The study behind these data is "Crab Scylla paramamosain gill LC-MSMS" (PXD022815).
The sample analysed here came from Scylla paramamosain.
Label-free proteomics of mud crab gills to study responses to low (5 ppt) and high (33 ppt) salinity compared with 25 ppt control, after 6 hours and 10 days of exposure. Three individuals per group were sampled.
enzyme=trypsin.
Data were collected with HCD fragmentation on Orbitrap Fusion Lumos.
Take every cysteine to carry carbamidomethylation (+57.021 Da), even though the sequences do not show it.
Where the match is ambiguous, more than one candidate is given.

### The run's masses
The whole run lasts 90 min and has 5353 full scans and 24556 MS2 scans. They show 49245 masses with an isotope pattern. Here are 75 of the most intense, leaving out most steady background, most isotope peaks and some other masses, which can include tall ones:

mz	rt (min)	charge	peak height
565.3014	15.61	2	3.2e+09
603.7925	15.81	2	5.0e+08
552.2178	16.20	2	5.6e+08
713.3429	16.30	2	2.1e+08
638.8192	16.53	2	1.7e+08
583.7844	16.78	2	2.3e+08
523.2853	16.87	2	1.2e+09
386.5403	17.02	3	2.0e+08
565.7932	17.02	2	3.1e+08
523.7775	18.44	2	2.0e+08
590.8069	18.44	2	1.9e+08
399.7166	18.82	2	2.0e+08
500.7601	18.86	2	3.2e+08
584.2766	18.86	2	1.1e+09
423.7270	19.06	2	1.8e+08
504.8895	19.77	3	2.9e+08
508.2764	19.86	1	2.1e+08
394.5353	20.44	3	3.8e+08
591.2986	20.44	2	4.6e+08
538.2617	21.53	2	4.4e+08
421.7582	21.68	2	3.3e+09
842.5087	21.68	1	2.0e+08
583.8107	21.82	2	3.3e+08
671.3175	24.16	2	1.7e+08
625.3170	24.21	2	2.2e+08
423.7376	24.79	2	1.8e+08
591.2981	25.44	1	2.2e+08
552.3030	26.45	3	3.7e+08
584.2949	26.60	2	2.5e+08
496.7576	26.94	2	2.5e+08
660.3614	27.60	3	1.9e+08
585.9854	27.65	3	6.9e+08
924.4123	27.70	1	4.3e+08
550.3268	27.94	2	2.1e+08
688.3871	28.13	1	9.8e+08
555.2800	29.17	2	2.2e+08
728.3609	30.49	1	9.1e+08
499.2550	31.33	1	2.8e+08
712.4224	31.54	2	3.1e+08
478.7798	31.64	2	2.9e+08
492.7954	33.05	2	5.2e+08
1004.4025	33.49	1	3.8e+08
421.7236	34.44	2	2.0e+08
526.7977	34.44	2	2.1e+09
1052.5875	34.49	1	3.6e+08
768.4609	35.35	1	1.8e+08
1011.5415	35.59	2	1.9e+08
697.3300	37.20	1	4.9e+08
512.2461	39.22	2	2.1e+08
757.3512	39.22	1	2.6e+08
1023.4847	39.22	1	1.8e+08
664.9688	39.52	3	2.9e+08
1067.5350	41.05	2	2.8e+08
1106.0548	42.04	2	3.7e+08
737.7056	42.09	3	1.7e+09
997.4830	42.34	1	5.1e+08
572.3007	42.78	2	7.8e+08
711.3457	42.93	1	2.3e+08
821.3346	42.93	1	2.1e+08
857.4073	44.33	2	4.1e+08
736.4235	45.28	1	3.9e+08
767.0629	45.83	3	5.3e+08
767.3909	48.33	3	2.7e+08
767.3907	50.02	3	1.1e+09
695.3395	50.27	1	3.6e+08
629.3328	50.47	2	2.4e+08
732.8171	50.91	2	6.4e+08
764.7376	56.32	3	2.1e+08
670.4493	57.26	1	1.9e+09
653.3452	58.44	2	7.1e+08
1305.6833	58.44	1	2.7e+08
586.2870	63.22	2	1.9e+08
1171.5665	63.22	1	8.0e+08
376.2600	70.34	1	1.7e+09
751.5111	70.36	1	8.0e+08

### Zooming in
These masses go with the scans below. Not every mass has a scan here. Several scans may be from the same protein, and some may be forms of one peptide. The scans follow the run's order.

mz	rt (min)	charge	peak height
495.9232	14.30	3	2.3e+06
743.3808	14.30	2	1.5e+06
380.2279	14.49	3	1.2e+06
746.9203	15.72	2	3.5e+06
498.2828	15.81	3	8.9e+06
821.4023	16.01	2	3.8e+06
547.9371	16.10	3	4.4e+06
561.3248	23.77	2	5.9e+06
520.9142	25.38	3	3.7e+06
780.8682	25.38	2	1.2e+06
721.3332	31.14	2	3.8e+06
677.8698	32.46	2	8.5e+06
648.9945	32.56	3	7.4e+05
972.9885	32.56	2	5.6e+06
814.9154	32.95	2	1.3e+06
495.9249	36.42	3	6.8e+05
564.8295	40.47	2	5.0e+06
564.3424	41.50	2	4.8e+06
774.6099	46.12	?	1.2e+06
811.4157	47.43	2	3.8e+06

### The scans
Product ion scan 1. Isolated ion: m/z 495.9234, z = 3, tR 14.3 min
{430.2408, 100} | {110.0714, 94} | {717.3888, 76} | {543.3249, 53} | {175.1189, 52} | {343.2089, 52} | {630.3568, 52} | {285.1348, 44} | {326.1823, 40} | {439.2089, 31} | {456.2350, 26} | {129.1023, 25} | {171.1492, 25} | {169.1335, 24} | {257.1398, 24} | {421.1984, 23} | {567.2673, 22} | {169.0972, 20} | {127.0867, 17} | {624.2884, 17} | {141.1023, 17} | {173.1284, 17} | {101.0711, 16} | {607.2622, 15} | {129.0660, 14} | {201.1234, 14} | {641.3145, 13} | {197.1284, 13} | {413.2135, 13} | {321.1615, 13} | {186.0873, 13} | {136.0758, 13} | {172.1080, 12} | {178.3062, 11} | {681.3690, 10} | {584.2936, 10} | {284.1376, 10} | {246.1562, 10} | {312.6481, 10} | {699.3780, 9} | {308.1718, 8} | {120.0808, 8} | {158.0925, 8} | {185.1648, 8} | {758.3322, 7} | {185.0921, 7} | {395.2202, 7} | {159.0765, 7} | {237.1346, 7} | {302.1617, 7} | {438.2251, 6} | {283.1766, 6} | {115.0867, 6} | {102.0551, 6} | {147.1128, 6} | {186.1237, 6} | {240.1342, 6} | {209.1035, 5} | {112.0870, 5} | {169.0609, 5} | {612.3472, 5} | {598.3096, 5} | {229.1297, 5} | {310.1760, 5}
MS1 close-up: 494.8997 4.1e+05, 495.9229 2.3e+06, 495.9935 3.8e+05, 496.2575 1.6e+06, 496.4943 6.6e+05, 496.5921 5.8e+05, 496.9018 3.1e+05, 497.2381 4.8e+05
Peaks accounted for: 175.12 [y1], 246.16 [y2], 343.21 [y3], 172.11 [y3²⁺], 430.24 [y4], 543.32 [y5], 630.36 [y6], 717.39 [y7], 285.13 [b2], 456.24 [b3], 584.29 [b4], 641.31 [b5], 321.16 [b5²⁺], 158.09 [y1-NH3], 229.13 [y2-NH3], 326.18 [y3-NH3], 413.21 [y4-NH3], 612.35 [y6-H2O], 699.38 [y7-H2O], 438.23 [b3-H2O], 439.21 [b3-NH3], 567.27 [b4-NH3], 284.14 [b4-NH3²⁺], 624.29 [b5-NH3], 312.65 [b5-NH3²⁺], 257.14 [a2], 141.10 [PA-CO internal], 169.10 [PA internal], 173.13 [SL-CO internal], 185.09 [SP internal], 186.09 [QG internal], 201.12 [SL internal], 101.07 [imm. Q], 110.07 [imm. H], 112.09 [imm. R-NH3], 120.08 [imm. F]
Likeliest peptide: HFK(carb)QGQSSLSPAR
Reliability: fairly high, 90%
Alternatives: none in contention

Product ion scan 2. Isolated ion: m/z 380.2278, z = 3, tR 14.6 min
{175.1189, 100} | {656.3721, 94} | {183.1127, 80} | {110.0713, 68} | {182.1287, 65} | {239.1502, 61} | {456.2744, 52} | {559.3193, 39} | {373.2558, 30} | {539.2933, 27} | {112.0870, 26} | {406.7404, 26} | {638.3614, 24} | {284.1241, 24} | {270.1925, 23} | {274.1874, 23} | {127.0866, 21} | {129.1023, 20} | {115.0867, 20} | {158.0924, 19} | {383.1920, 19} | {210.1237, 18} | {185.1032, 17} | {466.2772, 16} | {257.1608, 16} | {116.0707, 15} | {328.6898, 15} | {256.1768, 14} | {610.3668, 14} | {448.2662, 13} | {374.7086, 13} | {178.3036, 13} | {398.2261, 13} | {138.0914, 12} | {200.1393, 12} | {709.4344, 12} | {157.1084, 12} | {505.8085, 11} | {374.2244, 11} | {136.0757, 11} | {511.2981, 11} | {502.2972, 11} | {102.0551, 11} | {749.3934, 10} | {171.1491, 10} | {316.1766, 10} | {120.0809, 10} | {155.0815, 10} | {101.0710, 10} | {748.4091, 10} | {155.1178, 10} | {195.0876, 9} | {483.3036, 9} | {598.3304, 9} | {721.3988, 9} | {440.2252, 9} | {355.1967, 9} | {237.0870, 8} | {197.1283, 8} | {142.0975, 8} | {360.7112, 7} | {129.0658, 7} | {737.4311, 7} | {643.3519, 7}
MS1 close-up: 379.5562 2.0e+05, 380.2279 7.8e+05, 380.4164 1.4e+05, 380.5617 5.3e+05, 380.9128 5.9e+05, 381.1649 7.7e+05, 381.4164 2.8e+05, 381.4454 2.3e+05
Peaks accounted for: 175.12 [y1], 274.19 [y2], 373.26 [y3], 502.30 [y4], 559.32 [y5], 656.37 [y6], 328.69 [y6²⁺], 406.74 [y7²⁺], 456.27 [y8²⁺], 505.81 [y9²⁺], 483.30 [b4], 157.11 [y1-H2O], 158.09 [y1-NH3], 256.18 [y2-H2O], 257.16 [y2-NH3], 638.36 [y6-H2O], 398.23 [y7-NH3²⁺], 210.12 [b2-H2O], 466.28 [b4-NH3], 748.41 [b7-H2O], 749.39 [b7-NH3], 374.71 [b7-H2O²⁺], 101.07 [a1], 200.14 [a2], 374.22 [precursor-H2O³⁺], 127.09 [PG-CO internal], 155.08 [PG internal], 284.12 [PGE internal], 383.19 [PGEV internal], 440.23 [RPGE internal], 102.06 [imm. E], 112.09 [imm. R-NH3]
Likeliest peptide: QVVRPGEVVR
Reliability: high, 99%
Alternatives: none in contention

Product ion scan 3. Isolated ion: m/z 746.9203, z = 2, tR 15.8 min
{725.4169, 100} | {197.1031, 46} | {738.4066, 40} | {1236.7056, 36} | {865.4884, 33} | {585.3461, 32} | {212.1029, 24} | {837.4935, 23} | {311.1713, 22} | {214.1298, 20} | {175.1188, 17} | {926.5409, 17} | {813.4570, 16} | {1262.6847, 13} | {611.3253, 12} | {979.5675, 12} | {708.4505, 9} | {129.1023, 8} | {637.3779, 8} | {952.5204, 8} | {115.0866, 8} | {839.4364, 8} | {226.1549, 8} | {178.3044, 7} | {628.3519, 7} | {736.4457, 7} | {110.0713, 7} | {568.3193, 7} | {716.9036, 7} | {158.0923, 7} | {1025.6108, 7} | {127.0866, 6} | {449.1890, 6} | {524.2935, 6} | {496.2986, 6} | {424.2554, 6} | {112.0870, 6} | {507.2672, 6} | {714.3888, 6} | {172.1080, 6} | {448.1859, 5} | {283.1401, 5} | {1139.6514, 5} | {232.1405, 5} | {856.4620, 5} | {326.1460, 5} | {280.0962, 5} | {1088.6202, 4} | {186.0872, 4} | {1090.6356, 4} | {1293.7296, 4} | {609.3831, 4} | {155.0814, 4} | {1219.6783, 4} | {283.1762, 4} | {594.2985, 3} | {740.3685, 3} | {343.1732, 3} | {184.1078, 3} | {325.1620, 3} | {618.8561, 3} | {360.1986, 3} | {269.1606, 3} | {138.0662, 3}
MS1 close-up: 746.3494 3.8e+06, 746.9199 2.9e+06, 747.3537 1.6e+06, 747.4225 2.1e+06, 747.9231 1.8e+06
Peaks accounted for: 175.12 [y1], 232.14 [y2], 360.20 [y3], 628.35 [y5], 856.46 [y7], 214.13 [b2], 524.29 [b5], 637.38 [b6], 736.45 [b7], 865.49 [b8], 158.09 [y1-NH3], 343.17 [y3-NH3], 611.33 [y5-NH3], 740.37 [y6-NH3], 839.44 [y7-NH3], 952.52 [y8-NH3], 1262.68 [y11-NH3], 197.10 [b2-NH3], 507.27 [b5-NH3], 496.30 [a5], 609.38 [a6], 708.45 [a7], 837.49 [a8], 738.41 [precursor-NH3²⁺], 311.17 [PNV internal], 424.26 [PNVI internal], 112.09 [imm. R-NH3]
Likeliest peptide: GRPNVIVEPK(carb)QGR
Reliability: fairly high, 90%
Alternatives: none in contention

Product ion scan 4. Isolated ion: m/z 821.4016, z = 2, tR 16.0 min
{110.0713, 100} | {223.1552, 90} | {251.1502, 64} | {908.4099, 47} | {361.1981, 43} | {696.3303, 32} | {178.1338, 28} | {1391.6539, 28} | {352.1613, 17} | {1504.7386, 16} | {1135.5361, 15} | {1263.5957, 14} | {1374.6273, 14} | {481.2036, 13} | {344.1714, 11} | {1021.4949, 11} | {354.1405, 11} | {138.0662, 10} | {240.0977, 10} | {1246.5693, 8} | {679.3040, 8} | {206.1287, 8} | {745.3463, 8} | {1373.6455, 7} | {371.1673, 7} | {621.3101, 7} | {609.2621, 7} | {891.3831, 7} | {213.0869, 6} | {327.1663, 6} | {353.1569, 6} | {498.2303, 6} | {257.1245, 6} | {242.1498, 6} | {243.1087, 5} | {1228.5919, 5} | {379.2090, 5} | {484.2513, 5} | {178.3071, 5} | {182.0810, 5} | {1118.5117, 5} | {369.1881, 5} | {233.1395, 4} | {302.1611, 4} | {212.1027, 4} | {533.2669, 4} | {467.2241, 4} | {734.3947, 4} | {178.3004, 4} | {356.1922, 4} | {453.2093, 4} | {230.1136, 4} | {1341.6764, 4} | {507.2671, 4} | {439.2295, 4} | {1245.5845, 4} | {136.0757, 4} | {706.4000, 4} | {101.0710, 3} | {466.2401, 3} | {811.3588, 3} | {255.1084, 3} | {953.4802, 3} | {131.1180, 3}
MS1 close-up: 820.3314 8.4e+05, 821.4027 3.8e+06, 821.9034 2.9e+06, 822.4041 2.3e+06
Peaks accounted for: 182.08 [y1], 696.33 [y5], 811.36 [y6], 908.41 [y7], 1021.49 [y8], 1135.54 [y9], 1263.60 [y10], 1391.65 [y11], 1504.74 [y12], 251.15 [b2], 379.21 [b3], 507.27 [b4], 621.31 [b5], 734.39 [b6], 679.30 [y5-NH3], 891.38 [y7-NH3], 1118.51 [y9-NH3], 1245.58 [y10-H2O], 1246.57 [y10-NH3], 1373.65 [y11-H2O], 1374.63 [y11-NH3], 233.14 [b2-H2O], 361.20 [b3-H2O], 1341.68 [b11-H2O], 223.16 [a2], 706.40 [a6], 212.10 [QT-H2O internal], 213.09 [PD internal], 230.11 [QT internal], 242.15 [LQ internal], 243.11 [QN internal], 257.12 [QQ internal], 356.19 [QNI internal], 369.19 [PDR internal], 371.17 [QQN internal], 484.25 [LQQN internal], 498.23 [PDRE internal], 101.07 [imm. Q], 110.07 [imm. H], 136.08 [imm. Y]
Likeliest peptide: HLQQNIPDREQTY
Reliability: high, 99%
Alternatives: none in contention

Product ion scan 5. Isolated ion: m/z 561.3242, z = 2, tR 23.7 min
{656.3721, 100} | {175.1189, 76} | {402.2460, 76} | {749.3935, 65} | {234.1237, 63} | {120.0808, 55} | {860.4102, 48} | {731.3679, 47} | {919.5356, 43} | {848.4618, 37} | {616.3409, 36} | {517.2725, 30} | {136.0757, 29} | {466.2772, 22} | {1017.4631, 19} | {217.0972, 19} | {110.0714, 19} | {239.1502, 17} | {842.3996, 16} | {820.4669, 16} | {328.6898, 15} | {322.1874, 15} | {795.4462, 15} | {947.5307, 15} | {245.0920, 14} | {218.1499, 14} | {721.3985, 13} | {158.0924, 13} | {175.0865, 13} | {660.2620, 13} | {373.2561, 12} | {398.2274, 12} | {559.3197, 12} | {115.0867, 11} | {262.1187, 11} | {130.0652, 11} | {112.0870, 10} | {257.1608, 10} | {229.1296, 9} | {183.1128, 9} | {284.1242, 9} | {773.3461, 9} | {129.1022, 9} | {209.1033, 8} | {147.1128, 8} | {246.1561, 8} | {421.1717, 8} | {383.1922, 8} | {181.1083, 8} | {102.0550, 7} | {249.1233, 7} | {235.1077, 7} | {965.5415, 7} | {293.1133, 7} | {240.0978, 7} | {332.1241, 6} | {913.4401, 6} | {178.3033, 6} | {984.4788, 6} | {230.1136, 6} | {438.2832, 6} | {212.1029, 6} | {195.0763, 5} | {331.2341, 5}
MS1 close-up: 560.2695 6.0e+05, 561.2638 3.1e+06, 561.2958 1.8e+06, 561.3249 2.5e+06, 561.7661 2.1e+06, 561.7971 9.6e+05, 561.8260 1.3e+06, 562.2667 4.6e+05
Against scan 2, this peptide measures about 17.03 Da lighter. Recurring here: scan 2's y1, y3, y5, y6 and y6²⁺. Moved by the same mass: that scan's b4 to 466.28.
Peaks accounted for: 175.12 [y1], 373.26 [y3], 559.32 [y5], 656.37 [y6], 328.69 [y6²⁺], 466.28 [b4], 749.39 [b7], 848.46 [b8], 947.53 [b9], 158.09 [y1-NH3], 257.16 [y2-NH3], 795.45 [y7-NH3], 398.23 [y7-NH3²⁺], 183.11 [a2], 438.28 [a4], 721.40 [a7], 820.47 [a8], 919.54 [a9], 284.12 [PGE internal], 383.19 [PGEV internal], 102.06 [imm. E], 112.09 [imm. R-NH3]
Likeliest peptide: (pyro)-QVVRPGEVVR
Reliability: high, 99%
Alternatives: none in contention
Likely also present: NFEDVDGVAR (2+, m/z 561.26): 246.16 [y2], 262.12 [b2], 402.25 [y4], 517.27 [y5], 616.34 [y6], 731.37 [y7], 860.41 [y8]

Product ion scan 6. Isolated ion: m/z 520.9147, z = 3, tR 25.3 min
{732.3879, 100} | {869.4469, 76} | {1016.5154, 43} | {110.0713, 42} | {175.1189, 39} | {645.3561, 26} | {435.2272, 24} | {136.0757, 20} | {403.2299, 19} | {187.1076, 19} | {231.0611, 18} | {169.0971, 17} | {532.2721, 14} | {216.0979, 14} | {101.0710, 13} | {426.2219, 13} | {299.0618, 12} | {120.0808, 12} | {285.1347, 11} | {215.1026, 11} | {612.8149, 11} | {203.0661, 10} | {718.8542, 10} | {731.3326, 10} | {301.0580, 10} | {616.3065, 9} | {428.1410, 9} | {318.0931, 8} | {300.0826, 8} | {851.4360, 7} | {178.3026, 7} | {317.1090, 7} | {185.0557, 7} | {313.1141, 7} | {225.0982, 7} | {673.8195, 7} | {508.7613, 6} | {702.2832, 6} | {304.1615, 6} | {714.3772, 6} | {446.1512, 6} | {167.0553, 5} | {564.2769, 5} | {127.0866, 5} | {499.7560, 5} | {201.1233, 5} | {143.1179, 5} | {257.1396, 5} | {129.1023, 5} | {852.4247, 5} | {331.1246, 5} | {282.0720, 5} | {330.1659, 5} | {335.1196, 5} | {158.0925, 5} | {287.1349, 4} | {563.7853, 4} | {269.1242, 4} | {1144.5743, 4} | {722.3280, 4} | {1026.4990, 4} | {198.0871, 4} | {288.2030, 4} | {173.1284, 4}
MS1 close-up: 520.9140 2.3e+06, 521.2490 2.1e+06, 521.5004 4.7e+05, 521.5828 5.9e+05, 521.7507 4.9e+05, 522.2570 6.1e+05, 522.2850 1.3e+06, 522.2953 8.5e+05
Peaks accounted for: 175.12 [y1], 304.16 [y2], 403.23 [y3], 532.27 [y4], 645.36 [y5], 732.39 [y6], 869.45 [y7], 435.23 [y7²⁺], 1016.52 [y8], 508.76 [y8²⁺], 1144.57 [y9], 616.31 [y10²⁺], 673.82 [y11²⁺], 731.33 [y12²⁺], 215.10 [b2], 158.09 [y1-NH3], 287.13 [y2-NH3], 714.38 [y6-H2O], 851.44 [y7-H2O], 852.42 [y7-NH3], 426.22 [y7-H2O²⁺], 499.76 [y8-H2O²⁺], 563.79 [y9-H2O²⁺], 564.28 [y9-NH3²⁺], 722.33 [y12-H2O²⁺], 187.11 [a2], 173.13 [SL-CO internal], 185.06 [DS-H2O internal], 198.09 [SQ-H2O internal], 201.12 [SL internal], 203.07 [DS internal], 216.10 [SQ internal], 225.10 [HS internal], 231.06 [DD internal], 257.14 [FH-CO internal], 285.13 [FH internal], 300.08 [DDS-H2O internal], 313.11 [DSQ-H2O internal], 318.09 [DDS internal], 330.17 [SLE internal], 331.12 [DSQ internal], 446.15 [DDSQ internal], 101.07 [imm. Q], 110.07 [imm. H], 120.08 [imm. F]
Likeliest peptide: VDDSQFHSLEVER
Reliability: high, 99%
Alternatives: none in contention

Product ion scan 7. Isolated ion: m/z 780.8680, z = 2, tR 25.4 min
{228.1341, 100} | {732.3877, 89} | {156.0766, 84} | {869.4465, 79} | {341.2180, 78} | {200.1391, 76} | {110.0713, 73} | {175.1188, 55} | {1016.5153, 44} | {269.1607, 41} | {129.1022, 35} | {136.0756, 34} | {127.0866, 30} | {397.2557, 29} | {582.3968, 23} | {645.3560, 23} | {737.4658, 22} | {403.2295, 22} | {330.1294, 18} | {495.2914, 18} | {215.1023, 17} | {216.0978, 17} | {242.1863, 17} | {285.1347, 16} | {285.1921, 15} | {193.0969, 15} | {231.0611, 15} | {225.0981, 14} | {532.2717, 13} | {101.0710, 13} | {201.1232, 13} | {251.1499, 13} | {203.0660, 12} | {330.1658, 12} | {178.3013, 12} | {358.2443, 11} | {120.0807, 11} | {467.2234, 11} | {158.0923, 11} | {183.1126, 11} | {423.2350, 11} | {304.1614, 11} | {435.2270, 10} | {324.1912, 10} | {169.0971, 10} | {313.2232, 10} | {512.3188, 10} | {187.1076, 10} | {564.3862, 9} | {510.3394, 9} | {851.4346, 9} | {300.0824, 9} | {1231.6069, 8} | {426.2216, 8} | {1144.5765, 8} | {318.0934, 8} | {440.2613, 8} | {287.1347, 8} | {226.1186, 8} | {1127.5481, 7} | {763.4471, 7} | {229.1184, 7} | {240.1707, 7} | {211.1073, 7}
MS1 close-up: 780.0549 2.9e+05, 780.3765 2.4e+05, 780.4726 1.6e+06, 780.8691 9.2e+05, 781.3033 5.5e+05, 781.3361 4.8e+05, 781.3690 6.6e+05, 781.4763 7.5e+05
Same neutral mass as scan 6, at another charge and at about the same time. The peaks in common include scan 6's y3, y4, y5, y6, y7, y7²⁺, y8 and y9.
Peaks accounted for: 175.12 [y1], 304.16 [y2], 403.23 [y3], 532.27 [y4], 645.36 [y5], 732.39 [y6], 869.45 [y7], 435.23 [y7²⁺], 1016.52 [y8], 1144.58 [y9], 1231.61 [y10], 215.10 [b2], 330.13 [b3], 158.09 [y1-NH3], 287.13 [y2-NH3], 851.43 [y7-H2O], 426.22 [y7-H2O²⁺], 1127.55 [y9-NH3], 187.11 [a2], 300.08 [DDS-H2O internal], 318.09 [DDS internal], 330.17 [SLE internal], 467.22 [HSLE internal], 101.07 [imm. Q], 110.07 [imm. H], 120.08 [imm. F]
Likeliest peptide: VDDSQFHSLEVER
Reliability: high, 99%
Alternatives: none in contention

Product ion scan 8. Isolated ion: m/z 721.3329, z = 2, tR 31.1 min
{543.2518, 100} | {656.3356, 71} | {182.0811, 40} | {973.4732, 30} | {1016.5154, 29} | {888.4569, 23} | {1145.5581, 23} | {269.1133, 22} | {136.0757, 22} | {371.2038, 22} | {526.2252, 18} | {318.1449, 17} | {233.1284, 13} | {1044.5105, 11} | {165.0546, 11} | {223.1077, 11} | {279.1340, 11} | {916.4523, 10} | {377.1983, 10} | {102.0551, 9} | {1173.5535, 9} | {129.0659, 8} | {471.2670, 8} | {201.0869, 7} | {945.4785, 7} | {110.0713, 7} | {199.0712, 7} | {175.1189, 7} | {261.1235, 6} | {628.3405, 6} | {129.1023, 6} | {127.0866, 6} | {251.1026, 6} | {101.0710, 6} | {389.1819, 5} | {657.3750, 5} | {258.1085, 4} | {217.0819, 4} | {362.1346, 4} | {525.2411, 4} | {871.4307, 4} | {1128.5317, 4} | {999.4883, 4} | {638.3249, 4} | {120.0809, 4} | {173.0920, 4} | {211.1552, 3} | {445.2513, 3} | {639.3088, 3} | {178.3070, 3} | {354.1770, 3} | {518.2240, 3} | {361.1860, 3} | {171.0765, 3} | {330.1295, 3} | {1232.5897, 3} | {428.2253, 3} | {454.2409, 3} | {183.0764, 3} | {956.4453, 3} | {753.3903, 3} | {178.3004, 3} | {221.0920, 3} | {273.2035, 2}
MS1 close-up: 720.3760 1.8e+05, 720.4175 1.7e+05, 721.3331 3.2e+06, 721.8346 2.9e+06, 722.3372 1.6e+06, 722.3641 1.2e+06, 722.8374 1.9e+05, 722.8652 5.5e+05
Peaks accounted for: 182.08 [y1], 269.11 [y2], 371.20 [b3], 428.23 [b4], 543.25 [b5], 656.34 [b6], 753.39 [b7], 377.20 [b7²⁺], 916.45 [b8], 973.47 [b9], 1044.51 [b10], 1173.55 [b11], 251.10 [y2-H2O], 354.18 [b3-NH3], 525.24 [b5-H2O], 526.23 [b5-NH3], 638.32 [b6-H2O], 639.31 [b6-NH3], 956.45 [b9-NH3], 628.34 [a6], 888.46 [a8], 945.48 [a9], 1016.52 [a10], 1145.56 [a11], 101.07 [GA-CO internal], 129.07 [GA internal], 173.09 [AE-CO internal], 183.08 [AE-H2O internal], 199.07 [ES-H2O internal], 201.09 [AE internal], 217.08 [ES internal], 221.09 [YG internal], 233.13 [PY-CO internal], 258.11 [GAE internal], 261.12 [PY internal], 318.14 [PYG internal], 389.18 [PYGA internal], 518.22 [PYGAE internal], 102.06 [imm. E], 136.08 [imm. Y]
Likeliest peptide: RVDGDLPYGAESY
Reliability: high, 99%
Alternatives: none in contention

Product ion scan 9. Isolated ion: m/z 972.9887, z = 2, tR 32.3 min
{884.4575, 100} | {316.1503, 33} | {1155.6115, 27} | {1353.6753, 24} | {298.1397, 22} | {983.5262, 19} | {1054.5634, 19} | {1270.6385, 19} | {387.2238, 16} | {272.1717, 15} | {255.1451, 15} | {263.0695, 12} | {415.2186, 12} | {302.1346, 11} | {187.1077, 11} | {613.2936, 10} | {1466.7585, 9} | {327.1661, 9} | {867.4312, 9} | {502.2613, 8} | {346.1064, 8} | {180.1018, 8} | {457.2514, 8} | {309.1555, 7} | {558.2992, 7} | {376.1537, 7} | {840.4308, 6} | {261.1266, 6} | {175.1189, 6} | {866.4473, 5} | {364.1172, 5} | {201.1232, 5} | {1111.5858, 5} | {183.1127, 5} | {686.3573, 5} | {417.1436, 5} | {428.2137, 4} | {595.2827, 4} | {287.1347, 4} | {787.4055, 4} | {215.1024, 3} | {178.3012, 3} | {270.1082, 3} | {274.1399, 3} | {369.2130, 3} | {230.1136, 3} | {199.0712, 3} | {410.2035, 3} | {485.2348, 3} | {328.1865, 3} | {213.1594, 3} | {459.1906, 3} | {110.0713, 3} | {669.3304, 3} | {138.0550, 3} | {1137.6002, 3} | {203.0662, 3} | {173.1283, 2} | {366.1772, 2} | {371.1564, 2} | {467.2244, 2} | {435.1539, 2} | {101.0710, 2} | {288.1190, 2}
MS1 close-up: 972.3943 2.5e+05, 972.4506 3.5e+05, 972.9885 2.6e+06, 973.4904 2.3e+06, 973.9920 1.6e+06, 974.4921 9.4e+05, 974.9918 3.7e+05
Peaks accounted for: 175.12 [y1], 272.17 [y2], 457.25 [y4], 558.30 [y5], 686.36 [y6], 787.41 [y7], 884.46 [y8], 983.53 [y9], 1054.56 [y10], 1155.61 [y11], 1270.64 [y12], 201.12 [b2], 316.15 [b3], 415.22 [b4], 255.15 [y2-NH3], 669.33 [y6-NH3], 866.45 [y8-H2O], 867.43 [y8-NH3], 1137.60 [y11-H2O], 1353.68 [y13-CH4SO], 1466.76 [y14-CH4SO], 183.11 [b2-H2O], 298.14 [b3-H2O], 173.13 [a2], 387.22 [a4], 187.11 [DV-CO internal], 203.07 [SD internal], 213.16 [VI internal], 215.10 [DV internal], 230.11 [TQ internal], 261.13 [IM(ox) internal], 263.07 [M(ox)D internal], 270.11 [DTA-H2O internal], 287.13 [QTG internal], 288.12 [DTA internal], 302.13 [SDV internal], 309.16 [PTQ-H2O internal], 327.17 [PTQ internal], 328.19 [DVI internal], 346.11 [M(ox)DT-H2O internal], 364.12 [M(ox)DT internal], 369.21 [TAVP internal], 376.15 [IM(ox)D internal], 428.21 [PTQT internal], 435.15 [M(ox)DTA internal], 485.23 [PTQTG internal], 613.29 [PTQTGQ internal], 101.07 [imm. Q]
Likeliest peptide: LSDVIM(ox)DTAVPTQTGQPR
Reliability: high, 99%
Alternatives: none in contention

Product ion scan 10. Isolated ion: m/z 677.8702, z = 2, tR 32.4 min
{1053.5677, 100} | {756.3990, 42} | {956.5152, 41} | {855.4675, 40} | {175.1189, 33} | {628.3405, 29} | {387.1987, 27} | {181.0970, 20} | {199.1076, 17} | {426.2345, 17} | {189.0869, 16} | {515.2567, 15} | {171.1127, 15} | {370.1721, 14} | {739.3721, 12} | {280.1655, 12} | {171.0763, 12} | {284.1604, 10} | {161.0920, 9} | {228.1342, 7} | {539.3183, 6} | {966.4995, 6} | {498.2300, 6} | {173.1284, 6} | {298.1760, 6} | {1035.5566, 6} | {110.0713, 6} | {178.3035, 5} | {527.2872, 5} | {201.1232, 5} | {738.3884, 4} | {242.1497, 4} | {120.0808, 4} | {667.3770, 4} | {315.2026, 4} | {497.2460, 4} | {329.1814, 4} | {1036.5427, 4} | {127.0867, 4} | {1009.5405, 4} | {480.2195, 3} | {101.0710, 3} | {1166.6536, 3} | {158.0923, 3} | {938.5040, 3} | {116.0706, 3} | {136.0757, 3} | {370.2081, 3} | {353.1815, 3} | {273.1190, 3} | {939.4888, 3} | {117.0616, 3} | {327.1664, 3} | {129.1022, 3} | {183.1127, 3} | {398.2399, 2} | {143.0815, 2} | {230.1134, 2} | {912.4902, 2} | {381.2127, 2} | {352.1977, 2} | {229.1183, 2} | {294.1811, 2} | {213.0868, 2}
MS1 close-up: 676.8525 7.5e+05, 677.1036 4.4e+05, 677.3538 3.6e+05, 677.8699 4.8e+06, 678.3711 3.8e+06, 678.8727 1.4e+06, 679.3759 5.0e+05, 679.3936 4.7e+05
Peaks accounted for: 175.12 [y1], 387.20 [y3], 515.26 [y4], 628.34 [y5], 756.40 [y6], 855.47 [y7], 956.52 [y8], 1053.57 [y9], 527.29 [y9²⁺], 1166.65 [y10], 189.09 [b2], 158.09 [y1-NH3], 273.12 [y2-NH3], 370.17 [y3-NH3], 497.25 [y4-H2O], 498.23 [y4-NH3], 738.39 [y6-H2O], 739.37 [y6-NH3], 938.50 [y8-H2O], 939.49 [y8-NH3], 1035.56 [y9-H2O], 1036.54 [y9-NH3], 171.08 [b2-H2O], 284.16 [b3-H2O], 381.21 [b4-H2O], 161.09 [a2], 171.11 [PT-CO internal], 173.13 [SL-CO internal], 181.10 [PT-H2O internal], 183.11 [SL-H2O internal], 199.11 [PT internal], 201.12 [SL internal], 213.09 [PD internal], 228.13 [VQ internal], 242.15 [QI internal], 280.17 [SLP-H2O internal], 298.18 [SLP internal], 329.18 [TVQ internal], 370.21 [QIQ internal], 426.23 [PTVQ internal], 539.32 [PTVQI internal], 667.38 [PTVQIQ internal], 101.07 [imm. Q]
Likeliest peptide: TSLPTVQIQPDR
Reliability: high, 99%
Alternatives: none in contention

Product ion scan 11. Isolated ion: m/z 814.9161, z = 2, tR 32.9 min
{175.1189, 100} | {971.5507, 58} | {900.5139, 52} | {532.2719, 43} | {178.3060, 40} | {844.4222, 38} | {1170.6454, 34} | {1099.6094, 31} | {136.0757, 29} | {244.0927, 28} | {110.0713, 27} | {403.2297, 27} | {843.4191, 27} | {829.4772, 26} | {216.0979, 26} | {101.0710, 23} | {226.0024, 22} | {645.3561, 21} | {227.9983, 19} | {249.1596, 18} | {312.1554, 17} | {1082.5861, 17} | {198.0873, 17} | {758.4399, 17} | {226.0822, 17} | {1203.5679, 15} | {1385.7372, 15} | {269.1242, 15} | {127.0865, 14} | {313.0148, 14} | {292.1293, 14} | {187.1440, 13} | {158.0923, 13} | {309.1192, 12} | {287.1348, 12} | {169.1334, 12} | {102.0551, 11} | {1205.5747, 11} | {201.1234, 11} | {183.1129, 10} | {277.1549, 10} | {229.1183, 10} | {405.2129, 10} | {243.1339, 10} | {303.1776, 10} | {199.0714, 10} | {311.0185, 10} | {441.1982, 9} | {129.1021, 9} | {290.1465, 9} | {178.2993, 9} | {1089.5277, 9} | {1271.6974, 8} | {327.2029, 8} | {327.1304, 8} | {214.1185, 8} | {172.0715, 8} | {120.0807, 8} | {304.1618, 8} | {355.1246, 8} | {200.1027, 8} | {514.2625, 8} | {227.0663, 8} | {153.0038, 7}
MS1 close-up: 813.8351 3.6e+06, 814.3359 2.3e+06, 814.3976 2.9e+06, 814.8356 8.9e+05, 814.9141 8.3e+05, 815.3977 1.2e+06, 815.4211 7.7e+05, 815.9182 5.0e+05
Peaks accounted for: 175.12 [y1], 304.16 [y2], 403.23 [y3], 532.27 [y4], 645.36 [y5], 758.44 [y6], 829.48 [y7], 900.51 [y8], 971.55 [y9], 1099.61 [y10], 1170.65 [y11], 1271.70 [y12], 1385.74 [y14], 244.09 [b2], 158.09 [y1-NH3], 287.13 [y2-NH3], 514.26 [y4-H2O], 1082.59 [y10-NH3], 226.08 [b2-H2O], 227.07 [b2-NH3], 216.10 [a2], 200.10 [AQ internal], 201.12 [EV-CO internal], 214.12 [AAA internal], 229.12 [EV internal], 243.13 [IE internal], 327.20 [AAAI internal], 101.07 [imm. Q], 102.06 [imm. E]
Likeliest peptide: NEGGTAQAAAIIEVER
Reliability: high, 99%
Alternatives: none in contention

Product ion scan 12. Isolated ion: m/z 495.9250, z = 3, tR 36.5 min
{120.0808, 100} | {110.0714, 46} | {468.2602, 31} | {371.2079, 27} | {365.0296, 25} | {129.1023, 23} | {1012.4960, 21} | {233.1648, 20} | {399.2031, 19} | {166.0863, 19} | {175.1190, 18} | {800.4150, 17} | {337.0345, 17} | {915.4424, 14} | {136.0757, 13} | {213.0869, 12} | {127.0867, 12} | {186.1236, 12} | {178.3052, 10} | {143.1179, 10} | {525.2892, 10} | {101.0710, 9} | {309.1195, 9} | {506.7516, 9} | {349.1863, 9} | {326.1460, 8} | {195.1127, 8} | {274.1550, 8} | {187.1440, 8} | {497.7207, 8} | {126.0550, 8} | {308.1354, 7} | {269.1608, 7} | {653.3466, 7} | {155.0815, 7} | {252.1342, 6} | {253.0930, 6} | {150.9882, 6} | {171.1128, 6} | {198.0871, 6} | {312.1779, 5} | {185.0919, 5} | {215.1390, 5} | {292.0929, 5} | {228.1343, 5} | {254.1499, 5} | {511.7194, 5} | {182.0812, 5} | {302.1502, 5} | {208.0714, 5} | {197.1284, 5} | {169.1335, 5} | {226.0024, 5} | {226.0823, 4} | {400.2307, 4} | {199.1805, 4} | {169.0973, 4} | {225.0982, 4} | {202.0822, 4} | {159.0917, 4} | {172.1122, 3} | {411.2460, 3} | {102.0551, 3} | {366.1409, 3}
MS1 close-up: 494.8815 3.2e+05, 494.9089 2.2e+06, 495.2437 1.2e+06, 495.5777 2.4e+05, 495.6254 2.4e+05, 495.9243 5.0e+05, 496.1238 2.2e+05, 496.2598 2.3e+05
Peaks accounted for: 175.12 [y1], 312.18 [y2], 411.25 [y3], 525.29 [y4], 653.35 [y5], 800.42 [y6], 915.44 [y7], 1012.50 [y8], 506.75 [y8²⁺], 233.16 [a2], 228.13 [LGG internal], 254.15 [GVP internal], 101.07 [imm. Q], 110.07 [imm. H], 120.08 [imm. F]
Likeliest peptide: FLGGVPDFQNVHR
Reliability: high, 99%
Alternatives: none in contention

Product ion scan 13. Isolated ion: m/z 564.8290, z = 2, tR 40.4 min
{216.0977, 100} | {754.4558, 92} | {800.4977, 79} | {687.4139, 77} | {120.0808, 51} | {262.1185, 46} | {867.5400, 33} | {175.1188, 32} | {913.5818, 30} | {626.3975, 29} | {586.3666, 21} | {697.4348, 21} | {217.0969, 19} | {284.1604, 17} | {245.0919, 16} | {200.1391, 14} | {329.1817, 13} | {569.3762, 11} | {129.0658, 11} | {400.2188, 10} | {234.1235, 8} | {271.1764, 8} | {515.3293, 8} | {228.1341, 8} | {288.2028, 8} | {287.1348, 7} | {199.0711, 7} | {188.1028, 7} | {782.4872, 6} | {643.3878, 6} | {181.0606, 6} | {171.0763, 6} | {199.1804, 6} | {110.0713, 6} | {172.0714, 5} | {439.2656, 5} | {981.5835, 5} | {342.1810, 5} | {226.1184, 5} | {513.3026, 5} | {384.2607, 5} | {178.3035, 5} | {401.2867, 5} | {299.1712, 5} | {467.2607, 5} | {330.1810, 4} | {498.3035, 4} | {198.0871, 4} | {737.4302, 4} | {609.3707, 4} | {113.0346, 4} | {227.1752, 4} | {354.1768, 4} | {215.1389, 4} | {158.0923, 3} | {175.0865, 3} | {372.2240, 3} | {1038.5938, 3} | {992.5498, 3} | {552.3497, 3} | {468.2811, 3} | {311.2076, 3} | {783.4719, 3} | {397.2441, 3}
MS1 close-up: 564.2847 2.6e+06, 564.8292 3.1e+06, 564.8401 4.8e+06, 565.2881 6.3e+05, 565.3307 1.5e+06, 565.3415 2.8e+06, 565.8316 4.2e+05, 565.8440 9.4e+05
Peaks accounted for: 175.12 [y1], 288.20 [y2], 401.29 [y3], 569.38 [y5], 626.40 [y6], 697.43 [y7], 754.46 [y8], 867.54 [y9], 981.58 [y10], 262.12 [b2], 158.09 [y1-NH3], 271.18 [y2-NH3], 384.26 [y3-NH3], 552.35 [y5-NH3], 609.37 [y6-NH3], 737.43 [y8-NH3], 245.09 [b2-NH3], 234.12 [a2], 129.07 [GA internal], 199.18 [II-CO internal], 200.14 [NI-CO internal], 226.12 [AGP internal], 227.18 [II internal], 228.13 [NI internal], 299.17 [IGAG internal], 120.08 [imm. F]
Likeliest peptide: FNIGAGPAIIR
Reliability: high, 99%
Alternatives: none in contention

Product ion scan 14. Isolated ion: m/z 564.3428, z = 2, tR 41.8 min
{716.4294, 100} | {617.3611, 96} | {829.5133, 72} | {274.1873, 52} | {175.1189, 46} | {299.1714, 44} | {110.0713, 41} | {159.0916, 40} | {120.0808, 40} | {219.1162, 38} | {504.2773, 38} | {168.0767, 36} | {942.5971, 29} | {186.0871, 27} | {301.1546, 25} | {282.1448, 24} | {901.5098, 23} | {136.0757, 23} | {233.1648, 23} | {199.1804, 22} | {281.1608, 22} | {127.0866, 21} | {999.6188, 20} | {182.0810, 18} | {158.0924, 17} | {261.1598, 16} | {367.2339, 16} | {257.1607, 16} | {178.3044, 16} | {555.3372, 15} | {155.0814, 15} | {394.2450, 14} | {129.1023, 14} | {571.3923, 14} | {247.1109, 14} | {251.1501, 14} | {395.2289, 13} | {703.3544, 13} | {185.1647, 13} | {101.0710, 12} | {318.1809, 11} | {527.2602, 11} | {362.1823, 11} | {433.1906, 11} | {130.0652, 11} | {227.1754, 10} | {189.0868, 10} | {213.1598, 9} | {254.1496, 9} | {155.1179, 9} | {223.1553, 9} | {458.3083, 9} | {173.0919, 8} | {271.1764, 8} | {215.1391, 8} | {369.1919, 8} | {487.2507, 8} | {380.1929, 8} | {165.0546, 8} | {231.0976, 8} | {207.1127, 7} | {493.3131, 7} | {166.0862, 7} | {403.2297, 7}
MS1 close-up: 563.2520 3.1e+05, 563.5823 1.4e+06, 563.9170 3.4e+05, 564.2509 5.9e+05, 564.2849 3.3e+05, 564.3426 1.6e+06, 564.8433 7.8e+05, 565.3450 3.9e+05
Peaks accounted for: 175.12 [y1], 274.19 [y2], 403.23 [y3], 504.28 [y4], 617.36 [y5], 716.43 [y6], 829.51 [y7], 942.60 [y8], 999.62 [y9], 186.09 [b2], 299.17 [b3], 257.16 [y2-NH3], 487.25 [y4-NH3], 168.08 [b2-H2O], 281.16 [b3-H2O], 282.14 [b3-NH3], 394.25 [b4-H2O], 395.23 [b4-NH3], 493.31 [b5-H2O], 101.07 [a1], 158.09 [a2], 271.18 [a3], 555.34 [precursor-H2O²⁺], 185.16 [LV-CO internal], 199.18 [LL-CO internal], 213.16 [LV internal], 215.14 [IT internal], 227.18 [LL internal], 231.10 [TE internal]
Likeliest peptide: QGLLVITEVR
Reliability: high, 99%
Alternatives: none in contention

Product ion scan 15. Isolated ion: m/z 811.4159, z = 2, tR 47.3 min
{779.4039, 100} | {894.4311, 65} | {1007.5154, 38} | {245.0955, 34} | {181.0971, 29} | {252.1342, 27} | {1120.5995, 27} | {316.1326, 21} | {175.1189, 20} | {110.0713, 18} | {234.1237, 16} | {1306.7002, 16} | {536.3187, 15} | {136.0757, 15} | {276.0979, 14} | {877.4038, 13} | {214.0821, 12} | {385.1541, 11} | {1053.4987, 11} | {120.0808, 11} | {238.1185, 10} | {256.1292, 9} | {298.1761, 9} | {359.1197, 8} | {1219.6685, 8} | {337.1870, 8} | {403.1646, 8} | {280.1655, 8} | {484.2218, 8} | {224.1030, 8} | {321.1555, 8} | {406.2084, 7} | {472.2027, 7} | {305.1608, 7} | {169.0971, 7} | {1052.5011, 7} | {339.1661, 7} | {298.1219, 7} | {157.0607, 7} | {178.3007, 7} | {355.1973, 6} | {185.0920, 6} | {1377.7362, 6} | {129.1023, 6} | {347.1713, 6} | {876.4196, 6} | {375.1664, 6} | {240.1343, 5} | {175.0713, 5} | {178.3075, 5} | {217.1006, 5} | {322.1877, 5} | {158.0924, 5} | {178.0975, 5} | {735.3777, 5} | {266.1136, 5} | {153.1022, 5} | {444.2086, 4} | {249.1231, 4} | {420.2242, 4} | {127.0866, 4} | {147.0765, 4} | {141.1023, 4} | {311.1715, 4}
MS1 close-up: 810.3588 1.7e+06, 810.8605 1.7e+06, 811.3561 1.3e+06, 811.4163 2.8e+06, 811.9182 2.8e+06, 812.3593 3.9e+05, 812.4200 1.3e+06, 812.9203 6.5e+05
Peaks accounted for: 175.12 [y1], 322.19 [y2], 536.32 [y4], 779.40 [y7], 894.43 [y8], 1007.52 [y9], 1120.60 [y10], 1219.67 [y11], 1306.70 [y12], 1377.74 [y13], 245.10 [b2], 316.13 [b3], 403.16 [b4], 158.09 [y1-NH3], 305.16 [y2-NH3], 406.21 [y3-NH3], 876.42 [y8-H2O], 877.40 [y8-NH3], 181.10 [b2-CH4SO], 252.13 [b3-CH4SO], 298.12 [b3-H2O], 339.17 [b4-CH4SO], 385.15 [b4-H2O], 484.22 [b5-H2O], 217.10 [a2], 375.17 [a4], 141.10 [PA-CO internal], 169.10 [PA internal], 238.12 [PAS-H2O internal], 249.12 [TF internal], 256.13 [PAS internal], 355.20 [PASV internal], 359.12 [N(deam)GGE internal], 120.08 [imm. F]
Likeliest peptide: M(ox)PASVIIN(deam)GGELTFR
Reliability: high, 98%
Alternatives: none in contention

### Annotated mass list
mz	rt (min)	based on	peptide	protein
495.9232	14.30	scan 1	HFK(carb)QGQSSLSPAR	Basement membrane-specific heparan sulfate proteoglycan core protein (A0AAW0UMJ9)
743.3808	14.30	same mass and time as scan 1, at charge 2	HFK(carb)QGQSSLSPAR	Basement membrane-specific heparan sulfate proteoglycan core protein (A0AAW0UMJ9)
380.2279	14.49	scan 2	QVVRPGEVVR	Basement membrane-specific heparan sulfate proteoglycan core protein (A0AAW0UMJ9)
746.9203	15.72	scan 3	GRPNVIVEPK(carb)QGR	Basement membrane-specific heparan sulfate proteoglycan core protein (A0AAW0UMJ9)
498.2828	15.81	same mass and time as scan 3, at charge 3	GRPNVIVEPK(carb)QGR	Basement membrane-specific heparan sulfate proteoglycan core protein (A0AAW0UMJ9)
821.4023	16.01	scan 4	HLQQNIPDREQTY	Basement membrane-specific heparan sulfate proteoglycan core protein (A0AAW0UMJ9)
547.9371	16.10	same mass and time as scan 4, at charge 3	HLQQNIPDREQTY	Basement membrane-specific heparan sulfate proteoglycan core protein (A0AAW0UMJ9)
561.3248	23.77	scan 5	(pyro)-QVVRPGEVVR	Basement membrane-specific heparan sulfate proteoglycan core protein (A0AAW0UMJ9)
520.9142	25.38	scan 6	VDDSQFHSLEVER	Basement membrane-specific heparan sulfate proteoglycan core protein (A0AAW0UMJ9)
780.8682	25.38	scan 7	VDDSQFHSLEVER	Basement membrane-specific heparan sulfate proteoglycan core protein (A0AAW0UMJ9)
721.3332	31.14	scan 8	RVDGDLPYGAESY	Basement membrane-specific heparan sulfate proteoglycan core protein (A0AAW0UMJ9)
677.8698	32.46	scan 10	TSLPTVQIQPDR	Basement membrane-specific heparan sulfate proteoglycan core protein (A0AAW0UMJ9)
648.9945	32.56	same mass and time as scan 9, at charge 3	LSDVIM(ox)DTAVPTQTGQPR	Basement membrane-specific heparan sulfate proteoglycan core protein (A0AAW0UMJ9)
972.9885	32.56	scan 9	LSDVIM(ox)DTAVPTQTGQPR	Basement membrane-specific heparan sulfate proteoglycan core protein (A0AAW0UMJ9)
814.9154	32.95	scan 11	NEGGTAQAAAIIEVER	Basement membrane-specific heparan sulfate proteoglycan core protein (A0AAW0UMJ9)
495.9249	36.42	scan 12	FLGGVPDFQNVHR	Basement membrane-specific heparan sulfate proteoglycan core protein (A0AAW0UMJ9)
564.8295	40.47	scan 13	FNIGAGPAIIR	Basement membrane-specific heparan sulfate proteoglycan core protein (A0AAW0UMJ9)
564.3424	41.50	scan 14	QGLLVITEVR	Basement membrane-specific heparan sulfate proteoglycan core protein (A0AAW0UMJ9)
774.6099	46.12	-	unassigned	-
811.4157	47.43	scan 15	M(ox)PASVIIN(deam)GGELTFR	Basement membrane-specific heparan sulfate proteoglycan core protein (A0AAW0UMJ9)

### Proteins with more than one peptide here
- Scans 1, 2, 3, 4, 5, 6, 7, 8, 9, 10, 11, 12, 13, 14 and 15: 13 peptides of Basement membrane-specific heparan sulfate proteoglycan core protein (O3P69_003490, A0AAW0UMJ9). These scans cover residues 516-528, 858-870, 916-933, 1070-1079, 1109-1121, 1296-1307, 1369-1384, 1689-1698, 1720-1734, 1892-1904, 2090-2100, 2150-2162 and 2627-2639 of its 2735 residues.